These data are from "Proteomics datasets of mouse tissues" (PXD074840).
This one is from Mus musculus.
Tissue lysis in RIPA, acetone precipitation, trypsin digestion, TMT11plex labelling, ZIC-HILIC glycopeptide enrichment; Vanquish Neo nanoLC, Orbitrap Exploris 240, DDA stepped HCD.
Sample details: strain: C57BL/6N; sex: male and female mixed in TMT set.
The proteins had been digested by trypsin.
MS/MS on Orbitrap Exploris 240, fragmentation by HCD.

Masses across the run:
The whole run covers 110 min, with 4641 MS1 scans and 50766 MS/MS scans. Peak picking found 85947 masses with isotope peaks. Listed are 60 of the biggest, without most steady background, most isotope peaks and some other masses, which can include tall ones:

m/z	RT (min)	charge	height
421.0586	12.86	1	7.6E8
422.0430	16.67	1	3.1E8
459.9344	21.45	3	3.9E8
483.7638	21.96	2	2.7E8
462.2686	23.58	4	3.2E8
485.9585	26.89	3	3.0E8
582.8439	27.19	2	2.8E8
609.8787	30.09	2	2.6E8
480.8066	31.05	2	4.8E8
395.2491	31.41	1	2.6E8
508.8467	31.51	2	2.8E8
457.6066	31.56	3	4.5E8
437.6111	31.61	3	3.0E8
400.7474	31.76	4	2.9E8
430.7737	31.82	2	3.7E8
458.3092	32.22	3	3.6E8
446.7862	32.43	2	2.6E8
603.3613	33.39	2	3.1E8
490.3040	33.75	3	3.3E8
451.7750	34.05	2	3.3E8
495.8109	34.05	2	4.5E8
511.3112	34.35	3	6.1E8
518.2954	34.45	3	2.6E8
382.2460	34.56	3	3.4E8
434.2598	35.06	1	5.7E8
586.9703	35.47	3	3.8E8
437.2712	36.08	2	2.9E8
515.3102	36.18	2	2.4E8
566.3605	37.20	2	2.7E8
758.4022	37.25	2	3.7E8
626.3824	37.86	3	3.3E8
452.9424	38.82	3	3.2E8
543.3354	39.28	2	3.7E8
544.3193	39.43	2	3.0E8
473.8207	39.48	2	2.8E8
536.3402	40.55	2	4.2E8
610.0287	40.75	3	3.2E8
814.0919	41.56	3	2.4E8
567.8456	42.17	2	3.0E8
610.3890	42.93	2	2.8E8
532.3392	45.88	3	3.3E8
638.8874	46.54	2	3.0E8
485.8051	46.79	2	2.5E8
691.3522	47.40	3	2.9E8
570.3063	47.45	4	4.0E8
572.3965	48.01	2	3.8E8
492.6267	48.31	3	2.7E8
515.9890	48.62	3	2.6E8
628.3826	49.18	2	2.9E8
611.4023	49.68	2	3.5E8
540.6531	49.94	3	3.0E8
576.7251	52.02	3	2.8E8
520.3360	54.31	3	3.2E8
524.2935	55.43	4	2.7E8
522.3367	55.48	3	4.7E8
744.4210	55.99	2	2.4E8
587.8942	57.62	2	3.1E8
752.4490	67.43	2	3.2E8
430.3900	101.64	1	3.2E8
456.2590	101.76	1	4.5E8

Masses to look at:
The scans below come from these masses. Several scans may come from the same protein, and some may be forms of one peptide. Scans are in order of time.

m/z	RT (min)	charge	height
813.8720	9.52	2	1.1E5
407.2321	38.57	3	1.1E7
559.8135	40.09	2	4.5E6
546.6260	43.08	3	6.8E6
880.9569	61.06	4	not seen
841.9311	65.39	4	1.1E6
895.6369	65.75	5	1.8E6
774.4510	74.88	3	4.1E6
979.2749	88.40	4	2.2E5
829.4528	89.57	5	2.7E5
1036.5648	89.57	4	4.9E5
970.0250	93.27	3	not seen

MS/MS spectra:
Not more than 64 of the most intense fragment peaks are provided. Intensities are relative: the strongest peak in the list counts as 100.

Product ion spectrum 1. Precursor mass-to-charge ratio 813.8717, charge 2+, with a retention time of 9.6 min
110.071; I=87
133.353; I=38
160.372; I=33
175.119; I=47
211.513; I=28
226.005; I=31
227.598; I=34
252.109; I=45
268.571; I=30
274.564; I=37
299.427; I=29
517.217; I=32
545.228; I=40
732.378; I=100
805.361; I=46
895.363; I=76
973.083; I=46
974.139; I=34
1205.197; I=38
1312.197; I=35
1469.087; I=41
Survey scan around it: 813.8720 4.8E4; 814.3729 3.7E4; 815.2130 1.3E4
Call: none found

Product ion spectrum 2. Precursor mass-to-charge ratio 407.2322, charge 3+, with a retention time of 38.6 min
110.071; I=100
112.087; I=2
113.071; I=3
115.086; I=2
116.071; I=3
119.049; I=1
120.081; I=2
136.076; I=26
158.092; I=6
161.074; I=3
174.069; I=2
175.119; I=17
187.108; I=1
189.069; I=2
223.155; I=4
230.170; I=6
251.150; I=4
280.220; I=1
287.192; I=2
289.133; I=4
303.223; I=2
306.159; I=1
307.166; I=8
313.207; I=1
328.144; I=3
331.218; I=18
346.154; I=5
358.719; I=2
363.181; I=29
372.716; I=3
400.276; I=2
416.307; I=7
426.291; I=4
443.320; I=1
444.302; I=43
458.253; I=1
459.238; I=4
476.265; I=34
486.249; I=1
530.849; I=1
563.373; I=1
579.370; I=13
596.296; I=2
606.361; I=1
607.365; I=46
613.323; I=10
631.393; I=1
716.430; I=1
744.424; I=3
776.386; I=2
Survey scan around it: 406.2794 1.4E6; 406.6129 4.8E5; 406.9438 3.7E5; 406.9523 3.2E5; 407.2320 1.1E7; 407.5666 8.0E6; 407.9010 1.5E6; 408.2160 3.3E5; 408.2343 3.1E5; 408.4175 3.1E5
Call: [TMT6plex]-TLYHLGMR - 99%
Protein: Dipeptidase 1 (Dpep1, P31428)
Ions assigned: Imm-H 110.071, b3 607.365, b2 444.302, y4 476.265, y3 363.181, Imm-Y 136.076, b1 331.218, y1 175.119, a3 579.370, y5 613.323, y5^2 307.166, a2 416.307, whole tag 230.170, y1-NH3 158.092, y3-NH3 346.154, y2-NH3 289.133, internal-HL 251.150, y4-NH3 459.238, internal-HL-CO 223.155, b2-H2O 426.291, b4^2 372.716, internal-GM-CO 161.074, b4 744.424, y6 776.386, a1 303.223, internal-GM 189.069, y5-NH3 596.296, Imm-R-NH3 112.087, a4 716.430, y2 306.159, y4-H2O 458.253

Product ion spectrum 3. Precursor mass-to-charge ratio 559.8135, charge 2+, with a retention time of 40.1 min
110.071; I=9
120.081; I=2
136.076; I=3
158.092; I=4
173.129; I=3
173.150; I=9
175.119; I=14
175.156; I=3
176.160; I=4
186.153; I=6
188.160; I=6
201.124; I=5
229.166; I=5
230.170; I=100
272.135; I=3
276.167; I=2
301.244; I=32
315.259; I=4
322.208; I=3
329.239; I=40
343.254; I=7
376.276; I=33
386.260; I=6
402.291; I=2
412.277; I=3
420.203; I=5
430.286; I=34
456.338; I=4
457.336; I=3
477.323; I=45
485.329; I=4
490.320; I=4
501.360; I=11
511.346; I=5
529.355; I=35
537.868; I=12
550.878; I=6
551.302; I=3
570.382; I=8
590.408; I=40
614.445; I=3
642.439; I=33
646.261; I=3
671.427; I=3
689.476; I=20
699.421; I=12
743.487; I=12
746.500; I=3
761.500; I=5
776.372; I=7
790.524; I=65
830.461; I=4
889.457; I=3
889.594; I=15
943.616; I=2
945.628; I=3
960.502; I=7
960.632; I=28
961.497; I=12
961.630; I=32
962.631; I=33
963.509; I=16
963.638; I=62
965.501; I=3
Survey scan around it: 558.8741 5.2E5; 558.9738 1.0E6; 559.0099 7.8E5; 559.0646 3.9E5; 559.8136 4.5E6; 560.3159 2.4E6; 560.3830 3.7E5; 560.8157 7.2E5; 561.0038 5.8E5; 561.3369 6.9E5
Call: [TMT6plex]-LLNEMNR - 90%
Protein: Dipeptidase 1 (Dpep1, P31428)
Ions assigned: whole tag 230.170, y1 175.119, b4 699.421, b3 570.382, b1 343.254, y6 776.372, y3 420.203, y1-NH3 158.092, b2 456.338, b5 830.461, a1 315.259, parent-NH3^2 551.302, y2-NH3 272.135, a4 671.427, y5-NH3 646.261

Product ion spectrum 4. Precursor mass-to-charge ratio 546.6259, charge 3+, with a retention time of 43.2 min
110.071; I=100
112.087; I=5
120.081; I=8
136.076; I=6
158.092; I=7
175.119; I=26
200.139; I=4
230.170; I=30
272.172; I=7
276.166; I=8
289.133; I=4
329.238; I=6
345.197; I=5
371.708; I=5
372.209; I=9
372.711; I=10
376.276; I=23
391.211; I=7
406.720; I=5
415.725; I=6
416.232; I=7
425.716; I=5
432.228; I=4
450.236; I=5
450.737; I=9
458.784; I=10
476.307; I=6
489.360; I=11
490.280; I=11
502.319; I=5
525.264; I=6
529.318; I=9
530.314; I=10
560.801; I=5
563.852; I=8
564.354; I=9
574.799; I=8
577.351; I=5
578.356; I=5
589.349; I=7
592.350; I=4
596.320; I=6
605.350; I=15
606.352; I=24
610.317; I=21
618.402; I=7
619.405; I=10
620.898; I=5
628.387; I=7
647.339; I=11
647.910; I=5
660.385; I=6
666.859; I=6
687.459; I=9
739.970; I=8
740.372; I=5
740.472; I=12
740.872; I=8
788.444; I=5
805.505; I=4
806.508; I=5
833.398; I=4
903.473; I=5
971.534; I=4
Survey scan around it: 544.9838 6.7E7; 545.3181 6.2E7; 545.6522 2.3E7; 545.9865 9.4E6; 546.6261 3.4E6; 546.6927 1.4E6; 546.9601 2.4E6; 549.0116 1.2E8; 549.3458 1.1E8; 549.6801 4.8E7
Call: [TMT6plex]-DSFRDQAVAIMR - 99%
Protein: Dipeptidase 1 (Dpep1, P31428)
Ions assigned: whole tag 230.170, y1 175.119, b9^2 610.317, y11^2 647.339, y4 490.280, b8^2 574.799, Imm-F 120.081, internal-SFR 391.211, y1-NH3 158.092, y5 589.349, y6 660.385, b10^2 666.859, b7^2 525.264, b5^2 425.716, y7 788.444, Imm-R-NH3 112.087, y8 903.473, b1 345.197, b2 432.228, y2-NH3 289.133, b5-NH3 833.398

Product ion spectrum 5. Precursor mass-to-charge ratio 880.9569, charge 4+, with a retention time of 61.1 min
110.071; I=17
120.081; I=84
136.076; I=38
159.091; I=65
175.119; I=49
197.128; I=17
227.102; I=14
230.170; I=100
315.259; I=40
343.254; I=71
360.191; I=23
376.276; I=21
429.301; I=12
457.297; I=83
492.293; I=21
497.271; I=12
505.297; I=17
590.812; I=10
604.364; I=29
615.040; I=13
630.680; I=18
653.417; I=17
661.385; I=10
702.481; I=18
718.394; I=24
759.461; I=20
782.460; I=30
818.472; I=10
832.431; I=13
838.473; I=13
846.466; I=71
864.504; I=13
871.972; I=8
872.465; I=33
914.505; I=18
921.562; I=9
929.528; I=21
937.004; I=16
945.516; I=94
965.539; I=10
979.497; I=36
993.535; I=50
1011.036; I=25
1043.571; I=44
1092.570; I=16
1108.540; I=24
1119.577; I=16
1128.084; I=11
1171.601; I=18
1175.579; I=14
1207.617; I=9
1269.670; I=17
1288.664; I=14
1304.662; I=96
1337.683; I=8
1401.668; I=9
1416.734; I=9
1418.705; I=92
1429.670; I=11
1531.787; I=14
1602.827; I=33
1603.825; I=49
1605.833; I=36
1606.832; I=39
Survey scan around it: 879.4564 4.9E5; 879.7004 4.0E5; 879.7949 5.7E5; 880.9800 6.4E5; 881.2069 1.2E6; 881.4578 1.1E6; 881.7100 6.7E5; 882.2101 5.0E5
Call: [TMT6plex]-AGFVGGQFWSAYMPC[Carbamidomethyl]DTQNK[TMT6plex]DAVK[TMT6plex]R - 99%
Protein: Dipeptidase 1 (Dpep1, P31428)
Ions assigned: whole tag 230.170, y12^2 945.516, Imm-F 120.081, b7 846.466, Imm-W 159.091, b8 993.535, y1 175.119, Imm-Y 136.076, b4 604.364, y13^2 1011.036, y9^2 759.461, y12^3 630.680, y16^2 1171.601, y4 702.481, b3 505.297, y12-NH3^2 937.004, y14^2 1092.570, y15-NH3^2 1119.577, y15^2 1128.084, b5 661.385, a8 965.539, a7 818.472, b11 1337.683

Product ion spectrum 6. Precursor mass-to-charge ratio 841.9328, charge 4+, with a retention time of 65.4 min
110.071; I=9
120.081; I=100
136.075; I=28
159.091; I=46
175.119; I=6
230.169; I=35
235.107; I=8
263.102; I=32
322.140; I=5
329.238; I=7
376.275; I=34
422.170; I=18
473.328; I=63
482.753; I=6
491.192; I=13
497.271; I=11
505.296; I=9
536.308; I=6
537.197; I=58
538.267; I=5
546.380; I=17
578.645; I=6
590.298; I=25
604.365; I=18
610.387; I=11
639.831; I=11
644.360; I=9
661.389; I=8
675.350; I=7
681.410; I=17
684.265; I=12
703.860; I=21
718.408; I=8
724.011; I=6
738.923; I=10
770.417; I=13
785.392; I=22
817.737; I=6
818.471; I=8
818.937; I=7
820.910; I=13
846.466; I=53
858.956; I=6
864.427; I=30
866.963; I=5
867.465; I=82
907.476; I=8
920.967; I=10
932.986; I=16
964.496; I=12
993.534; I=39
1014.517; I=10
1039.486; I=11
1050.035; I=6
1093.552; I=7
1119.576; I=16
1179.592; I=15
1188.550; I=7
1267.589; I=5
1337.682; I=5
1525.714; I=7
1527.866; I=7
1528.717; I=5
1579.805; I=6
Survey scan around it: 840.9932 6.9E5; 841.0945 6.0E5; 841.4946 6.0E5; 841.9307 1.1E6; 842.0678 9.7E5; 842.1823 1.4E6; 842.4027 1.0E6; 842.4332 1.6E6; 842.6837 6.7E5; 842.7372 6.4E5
Against scan 5, this peptide measures about 156.10 Da lighter. Recurring here: scan 5's b3, b4, b5, b7, b8 and b11. Moved by the same mass, divided by the ion's charge: scan 5's y4 to 546.380 (y3 here), y9^2 to 681.410 (y8^2 here), y12^2 to 867.465 (y11^2 here), y12^3 to 578.645 (y11^3 here), y13^2 to 932.986 (y12^2 here).
Call: [TMT6plex]-AGFVGGQFWSAYMPC[Carbamidomethyl]DTQNK[TMT6plex]DAVK[TMT6plex] - 99%
Protein: Dipeptidase 1 (Dpep1, P31428)
Ions assigned: Imm-F 120.081, y11^2 867.465, b7 846.466, Imm-W 159.091, b8 993.534, whole tag 230.169, y1 376.275, Imm-Y 136.075, b4 604.365, y8^2 681.410, y3 546.380, y12^2 932.986, y9^2 738.923, y13^2 1014.517, b3 505.296, internal-AY 235.107, b5 661.389, b6 718.408, a7 818.471, y10^2 818.937, y15^2 1093.552, y11^3 578.645, y11-NH3^2 858.956, y14^2 1050.035, internal-SAY 322.140, b11 1337.682

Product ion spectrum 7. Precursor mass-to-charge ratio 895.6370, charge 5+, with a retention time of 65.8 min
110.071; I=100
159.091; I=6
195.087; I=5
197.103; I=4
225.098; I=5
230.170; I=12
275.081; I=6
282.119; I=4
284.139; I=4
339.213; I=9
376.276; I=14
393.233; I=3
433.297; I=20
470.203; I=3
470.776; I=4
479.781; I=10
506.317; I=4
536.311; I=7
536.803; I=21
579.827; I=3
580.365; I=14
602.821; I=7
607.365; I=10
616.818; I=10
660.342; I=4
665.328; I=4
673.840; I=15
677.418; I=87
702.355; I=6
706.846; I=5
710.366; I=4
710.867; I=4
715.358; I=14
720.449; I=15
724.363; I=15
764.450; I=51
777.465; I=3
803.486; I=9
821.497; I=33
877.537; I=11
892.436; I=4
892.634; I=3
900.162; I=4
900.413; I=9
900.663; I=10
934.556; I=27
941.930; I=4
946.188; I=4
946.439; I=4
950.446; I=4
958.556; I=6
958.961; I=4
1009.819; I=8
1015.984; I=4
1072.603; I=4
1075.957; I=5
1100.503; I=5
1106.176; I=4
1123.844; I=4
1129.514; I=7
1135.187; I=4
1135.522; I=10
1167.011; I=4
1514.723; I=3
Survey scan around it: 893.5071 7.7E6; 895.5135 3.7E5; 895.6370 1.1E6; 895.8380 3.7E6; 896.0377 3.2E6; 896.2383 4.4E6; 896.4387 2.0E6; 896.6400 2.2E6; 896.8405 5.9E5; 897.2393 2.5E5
Call: [TMT6plex]-YLTLTHNC[Carbamidomethyl]NTPWADNWLVDRGDDEAESHGLSPFGK[TMT6plex] - 99%
Protein: Dipeptidase 1 (Dpep1, P31428)
Ions assigned: Imm-H 110.071, y4 677.418, y5 764.450, b5 821.497, y7 934.556, b7^2 536.803, y2 433.297, b4 720.449, b10^2 724.363, b9^2 673.840, b10-H2O^2 715.358, y3 580.365, y1 376.276, whole tag 230.170, y6 877.537, b6^2 479.781, b3 607.365, b8^2 616.818, b27^3 13C 1135.522, b5-H2O 803.486, y4^2 339.213, y25^3 1009.819, y8^2 536.311, b6 958.556, internal-NC[Carbamidomethyl] 275.081, Imm-W 159.091, internal-HG 195.087, b16-NH3^2 1100.503, internal-SH 225.098, b14^2 958.961, b2 506.317, b6-H2O^2 470.776, b27^3 1135.187, internal-SH-CO 197.103, internal-SHG 282.119, b26^3 1106.176, internal-PW 284.139, b13-H2O^2 892.436, b14-NH3^2 950.446, b15^2 1015.984, b9-NH3^2 665.328, b7 1072.603, internal-PWAD 470.203, b1 393.233, y9^2 579.827

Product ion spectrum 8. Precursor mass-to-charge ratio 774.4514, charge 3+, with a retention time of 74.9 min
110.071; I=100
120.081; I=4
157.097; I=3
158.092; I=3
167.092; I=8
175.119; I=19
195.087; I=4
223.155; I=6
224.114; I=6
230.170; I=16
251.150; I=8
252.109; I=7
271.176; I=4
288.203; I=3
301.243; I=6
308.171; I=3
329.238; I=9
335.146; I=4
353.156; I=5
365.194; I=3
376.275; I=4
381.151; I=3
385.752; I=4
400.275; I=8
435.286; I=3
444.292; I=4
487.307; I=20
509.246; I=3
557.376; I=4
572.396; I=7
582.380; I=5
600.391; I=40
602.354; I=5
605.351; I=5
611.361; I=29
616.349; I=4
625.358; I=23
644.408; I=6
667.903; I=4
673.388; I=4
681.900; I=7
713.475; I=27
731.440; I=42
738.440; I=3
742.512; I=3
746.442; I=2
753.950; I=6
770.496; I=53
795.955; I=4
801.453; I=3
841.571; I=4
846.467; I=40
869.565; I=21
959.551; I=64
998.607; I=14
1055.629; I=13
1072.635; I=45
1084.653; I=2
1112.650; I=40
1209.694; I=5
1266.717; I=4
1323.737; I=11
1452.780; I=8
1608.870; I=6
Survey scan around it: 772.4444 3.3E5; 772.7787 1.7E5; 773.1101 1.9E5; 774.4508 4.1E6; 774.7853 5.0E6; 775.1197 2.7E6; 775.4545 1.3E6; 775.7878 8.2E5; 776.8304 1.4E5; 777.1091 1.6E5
Call: [TMT6plex]-VASLIGVEGGHLIDSSLGVLR - 99%
Protein: Dipeptidase 1 (Dpep1, P31428)
Ions assigned: Imm-H 110.071, y9 959.551, b6 770.496, y10 1072.635, y7 731.440, b10 1112.650, b4 600.391, y8 846.467, b5 713.475, b11^2 625.358, b7 869.565, b3 487.307, y1 175.119, whole tag 230.170, b8 998.607, b9 1055.629, y13 1323.737, b1 329.238, b2 400.275, internal-GH-CO 167.092, y14 1452.780, internal-HL 251.150, b12^2 681.900, internal-GGH 252.109, a4 572.396, y6 644.408, y16 1608.870, internal-HL-CO 223.155, a1 301.243, b4-H2O 582.380, y11^2 605.351, y11 1209.694, internal-GH 195.087, y4 444.292, y2-NH3 271.176, b11-H2O^2 616.349, a7 841.571, y12 1266.717, b14^2 795.955, y5 557.376, b13^2 738.440, internal-GGHL 365.194, internal-EGGH 381.151, y2 288.203, internal-GV 157.097, y1-NH3 158.092, internal-GHL 308.171, a10 1084.653

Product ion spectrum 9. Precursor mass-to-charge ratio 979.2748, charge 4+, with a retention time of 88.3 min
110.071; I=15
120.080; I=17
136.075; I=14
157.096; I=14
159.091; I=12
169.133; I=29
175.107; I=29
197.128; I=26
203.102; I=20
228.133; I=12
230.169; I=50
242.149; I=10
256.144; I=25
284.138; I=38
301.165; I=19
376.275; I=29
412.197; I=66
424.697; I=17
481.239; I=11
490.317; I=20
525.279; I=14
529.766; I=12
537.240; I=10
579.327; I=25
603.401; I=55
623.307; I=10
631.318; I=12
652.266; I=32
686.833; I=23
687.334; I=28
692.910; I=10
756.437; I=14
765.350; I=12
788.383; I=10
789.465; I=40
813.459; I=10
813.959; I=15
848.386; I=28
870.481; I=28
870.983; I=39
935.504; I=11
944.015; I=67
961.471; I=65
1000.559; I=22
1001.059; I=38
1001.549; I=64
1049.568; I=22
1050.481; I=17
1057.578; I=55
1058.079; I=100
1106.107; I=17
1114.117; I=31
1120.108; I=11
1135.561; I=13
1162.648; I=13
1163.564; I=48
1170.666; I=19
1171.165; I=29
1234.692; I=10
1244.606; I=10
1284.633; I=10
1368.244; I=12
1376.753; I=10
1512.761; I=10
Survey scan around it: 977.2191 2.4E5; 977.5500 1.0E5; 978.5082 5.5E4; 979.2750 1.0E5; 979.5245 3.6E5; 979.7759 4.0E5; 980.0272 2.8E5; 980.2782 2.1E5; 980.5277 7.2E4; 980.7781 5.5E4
Call: TTPVIDGHNDLPWQLLNLFNNQLLRPDADLNK[TMT6plex] - 99%
Protein: Dipeptidase 1 (Dpep1, P31428)
Ions assigned: y16^2 13C 1058.079, y14^2 944.015, internal-PWQ 412.197, y7 1001.549, y16^2 1057.578, y3 603.401, whole tag 230.169, b11 1163.564, y5 789.465, y13^2 13C 870.983, internal-PW 284.138, y15^2 13C 1001.059, y17^2 1114.117, y1 376.275, y18^2 13C 1171.165, a2 175.107, internal-PV-CO 169.133, y13^2 870.481, internal-PV 197.128, y8^2 579.327, internal-PW-CO 256.144, y15^2 1000.559, b2 203.102, y2 490.317, y18^2 1170.666, b10 1050.481, Imm-F 120.080, y12^2 13C 813.959, Imm-H 110.071, y11^2 756.437, internal-LPWQ 525.279, internal-LN 228.133, Imm-W 159.091, y14-NH3^2 935.504, internal-QL 242.149, y12^2 813.459, y19^2 1234.692

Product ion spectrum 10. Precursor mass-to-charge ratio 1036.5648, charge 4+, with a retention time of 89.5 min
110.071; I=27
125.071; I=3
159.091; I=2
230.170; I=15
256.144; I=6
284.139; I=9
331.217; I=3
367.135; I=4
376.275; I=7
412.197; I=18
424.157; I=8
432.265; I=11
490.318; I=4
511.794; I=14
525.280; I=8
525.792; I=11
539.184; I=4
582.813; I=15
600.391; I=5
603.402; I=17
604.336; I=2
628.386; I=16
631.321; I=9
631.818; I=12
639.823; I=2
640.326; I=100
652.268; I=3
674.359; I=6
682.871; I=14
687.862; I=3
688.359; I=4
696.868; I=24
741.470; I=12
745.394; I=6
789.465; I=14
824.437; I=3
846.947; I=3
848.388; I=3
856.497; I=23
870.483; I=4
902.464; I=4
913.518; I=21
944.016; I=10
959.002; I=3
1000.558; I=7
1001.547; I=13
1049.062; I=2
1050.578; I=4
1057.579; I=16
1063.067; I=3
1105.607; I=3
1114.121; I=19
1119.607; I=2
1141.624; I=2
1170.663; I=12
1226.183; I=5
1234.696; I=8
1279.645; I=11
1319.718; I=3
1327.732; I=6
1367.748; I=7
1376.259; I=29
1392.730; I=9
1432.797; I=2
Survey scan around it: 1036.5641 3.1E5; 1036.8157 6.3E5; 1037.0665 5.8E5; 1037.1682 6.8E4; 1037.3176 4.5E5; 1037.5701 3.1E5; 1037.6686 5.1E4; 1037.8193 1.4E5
Compared with scan 9, this peptide measures about 229.16 Da heavier. The peaks in common include that scan's y7, y13^2, y14^2, y15^2, y16^2, y17^2, y18^2 and y19^2. Moved by the same mass: that scan's b2 to 432.265, b10 to 1279.645, b11 to 1392.730.
Call: [TMT6plex]-TTPVIDGHNDLPWQLLNLFNNQLLRPDADLNK[TMT6plex] - 99%
Protein: Dipeptidase 1 (Dpep1, P31428)
Ions assigned: b10^2 640.326, y21^2 1376.259, Imm-H 110.071, b11^2 696.868, b6 856.497, b7 913.518, y17^2 1114.121, internal-PWQ 412.197, y3 603.402, b4 628.386, y16^2 1057.579, b9^2 582.813, whole tag 230.170, y5 789.465, y7 1001.547, b10-NH3^2 631.818, y18^2 1170.663, b5 741.470, b10 1279.645, b8^2 525.792, b2 432.265, y14^2 944.016, internal-PW 284.139, b10-H2O^2 631.321, b11 1392.730, internal-DGHN 424.157, internal-LPWQ 525.280, y19^2 1234.696, y21-NH3^2 1367.748, y15^2 1000.558, y1 376.275, y20^2 1327.732, b12^2 745.394, internal-PW-CO 256.144, y19-NH3^2 1226.183, a4 600.391, b11-NH3^2 688.359, b14^2 902.464, y13^2 870.483, b8 1050.578, internal-HND 367.135, y2 490.318, b1 331.217, b11-H2O^2 687.862, y17-NH3^2 1105.607, b15^2 959.002, y16-NH3^2 1049.062, Imm-W 159.091, y22^2 1432.797

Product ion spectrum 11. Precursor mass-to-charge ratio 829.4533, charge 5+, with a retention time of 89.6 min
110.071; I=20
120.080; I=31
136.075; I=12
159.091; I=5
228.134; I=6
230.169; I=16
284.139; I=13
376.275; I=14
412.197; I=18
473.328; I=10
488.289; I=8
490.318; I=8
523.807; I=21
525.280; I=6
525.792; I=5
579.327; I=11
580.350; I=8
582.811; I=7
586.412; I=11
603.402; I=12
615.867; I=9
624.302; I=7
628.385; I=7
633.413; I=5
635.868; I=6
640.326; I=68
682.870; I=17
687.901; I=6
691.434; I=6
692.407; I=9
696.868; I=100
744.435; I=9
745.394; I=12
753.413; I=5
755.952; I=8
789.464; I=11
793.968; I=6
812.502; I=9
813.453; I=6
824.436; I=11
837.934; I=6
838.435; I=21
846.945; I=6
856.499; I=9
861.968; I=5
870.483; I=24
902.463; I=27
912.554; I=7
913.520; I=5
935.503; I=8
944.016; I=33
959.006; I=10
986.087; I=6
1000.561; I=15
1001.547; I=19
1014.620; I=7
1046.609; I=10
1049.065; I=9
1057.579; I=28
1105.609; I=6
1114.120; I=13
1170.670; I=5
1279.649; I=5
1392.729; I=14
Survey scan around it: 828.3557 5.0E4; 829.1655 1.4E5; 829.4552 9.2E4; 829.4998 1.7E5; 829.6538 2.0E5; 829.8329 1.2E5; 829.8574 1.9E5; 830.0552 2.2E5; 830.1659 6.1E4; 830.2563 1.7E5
The same neutral mass as scan 10, in a different charge state and at about the same time. Recurring here: scan 10's y5, y7, y13^2, y14^2, y15^2, y16^2, y17^2 and y18^2.
Call: [TMT6plex]-TTPVIDGHNDLPWQLLNLFNNQLLRPDADLNK[TMT6plex] - 99%
Protein: Dipeptidase 1 (Dpep1, P31428)
Ions assigned: b11^2 696.868, b10^2 640.326, y14^2 944.016, Imm-F 120.080, y16^2 1057.579, b14^2 902.463, y13^2 870.483, b13^2 838.435, Imm-H 110.071, y7 1001.547, internal-PWQ 412.197, whole tag 230.169, y15^2 1000.561, b11 1392.729, y1 376.275, internal-PW 284.139, y17^2 1114.120, y3 603.402, b12^2 745.394, y5 789.464, y8^2 579.327, b15^2 959.006, y16-NH3^2 1049.065, b6 856.499, y10^2 692.407, y14-NH3^2 935.503, internal-LNLF 488.289, y2 490.318, b4 628.385, b9^2 582.811, y9^2 635.868, y12^2 813.453, internal-LN 228.134, y17-NH3^2 1105.609, internal-LPWQ 525.280, b10 1279.649, y18^2 1170.670, b8^2 525.792, Imm-W 159.091, b7 913.520, y13-NH3^2 861.968

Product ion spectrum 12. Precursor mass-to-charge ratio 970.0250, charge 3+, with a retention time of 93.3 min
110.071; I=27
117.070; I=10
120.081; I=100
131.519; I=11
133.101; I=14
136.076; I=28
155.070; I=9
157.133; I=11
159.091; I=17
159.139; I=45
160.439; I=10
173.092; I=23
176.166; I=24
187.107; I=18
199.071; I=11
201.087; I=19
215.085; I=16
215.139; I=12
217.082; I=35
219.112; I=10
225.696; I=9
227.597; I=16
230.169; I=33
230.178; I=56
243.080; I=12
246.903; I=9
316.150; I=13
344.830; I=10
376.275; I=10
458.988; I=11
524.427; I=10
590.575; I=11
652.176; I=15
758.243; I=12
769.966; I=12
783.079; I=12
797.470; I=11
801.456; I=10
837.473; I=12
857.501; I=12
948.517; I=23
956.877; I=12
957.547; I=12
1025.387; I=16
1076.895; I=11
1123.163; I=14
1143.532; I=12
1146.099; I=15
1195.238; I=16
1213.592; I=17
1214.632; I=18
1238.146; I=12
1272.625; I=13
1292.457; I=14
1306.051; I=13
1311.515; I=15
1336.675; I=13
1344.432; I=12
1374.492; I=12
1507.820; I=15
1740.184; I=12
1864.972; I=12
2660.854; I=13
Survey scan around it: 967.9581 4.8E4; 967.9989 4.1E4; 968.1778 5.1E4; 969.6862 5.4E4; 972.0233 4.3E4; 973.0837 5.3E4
Call: no peptide assigned

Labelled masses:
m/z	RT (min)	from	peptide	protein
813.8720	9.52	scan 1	not assigned	-
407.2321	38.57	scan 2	[TMT6plex]-TLYHLGMR	Dpep1
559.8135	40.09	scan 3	[TMT6plex]-LLNEMNR	Dpep1
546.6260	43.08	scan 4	[TMT6plex]-DSFRDQAVAIMR	Dpep1
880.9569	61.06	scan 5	[TMT6plex]-AGFVGGQFWSAYMPC[Carbamidomethyl]DTQNK[TMT6plex]DAVK[TMT6plex]R	Dpep1
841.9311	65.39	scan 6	[TMT6plex]-AGFVGGQFWSAYMPC[Carbamidomethyl]DTQNK[TMT6plex]DAVK[TMT6plex]	Dpep1
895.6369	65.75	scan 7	[TMT6plex]-YLTLTHNC[Carbamidomethyl]NTPWADNWLVDRGDDEAESHGLSPFGK[TMT6plex]	Dpep1
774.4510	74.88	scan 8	[TMT6plex]-VASLIGVEGGHLIDSSLGVLR	Dpep1
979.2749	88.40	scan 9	TTPVIDGHNDLPWQLLNLFNNQLLRPDADLNK[TMT6plex]	Dpep1
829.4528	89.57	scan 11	[TMT6plex]-TTPVIDGHNDLPWQLLNLFNNQLLRPDADLNK[TMT6plex]	Dpep1
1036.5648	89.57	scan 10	[TMT6plex]-TTPVIDGHNDLPWQLLNLFNNQLLRPDADLNK[TMT6plex]	Dpep1
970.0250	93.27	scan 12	not assigned	-

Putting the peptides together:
- Scans 2, 3, 4, 5, 6, 7, 8, 9, 10 and 11: 8 peptides of Dipeptidase 1 (Dpep1, P31428). These scans cover residues 17-60, 73-97, 134-197 and 199-205 of its 410 residues.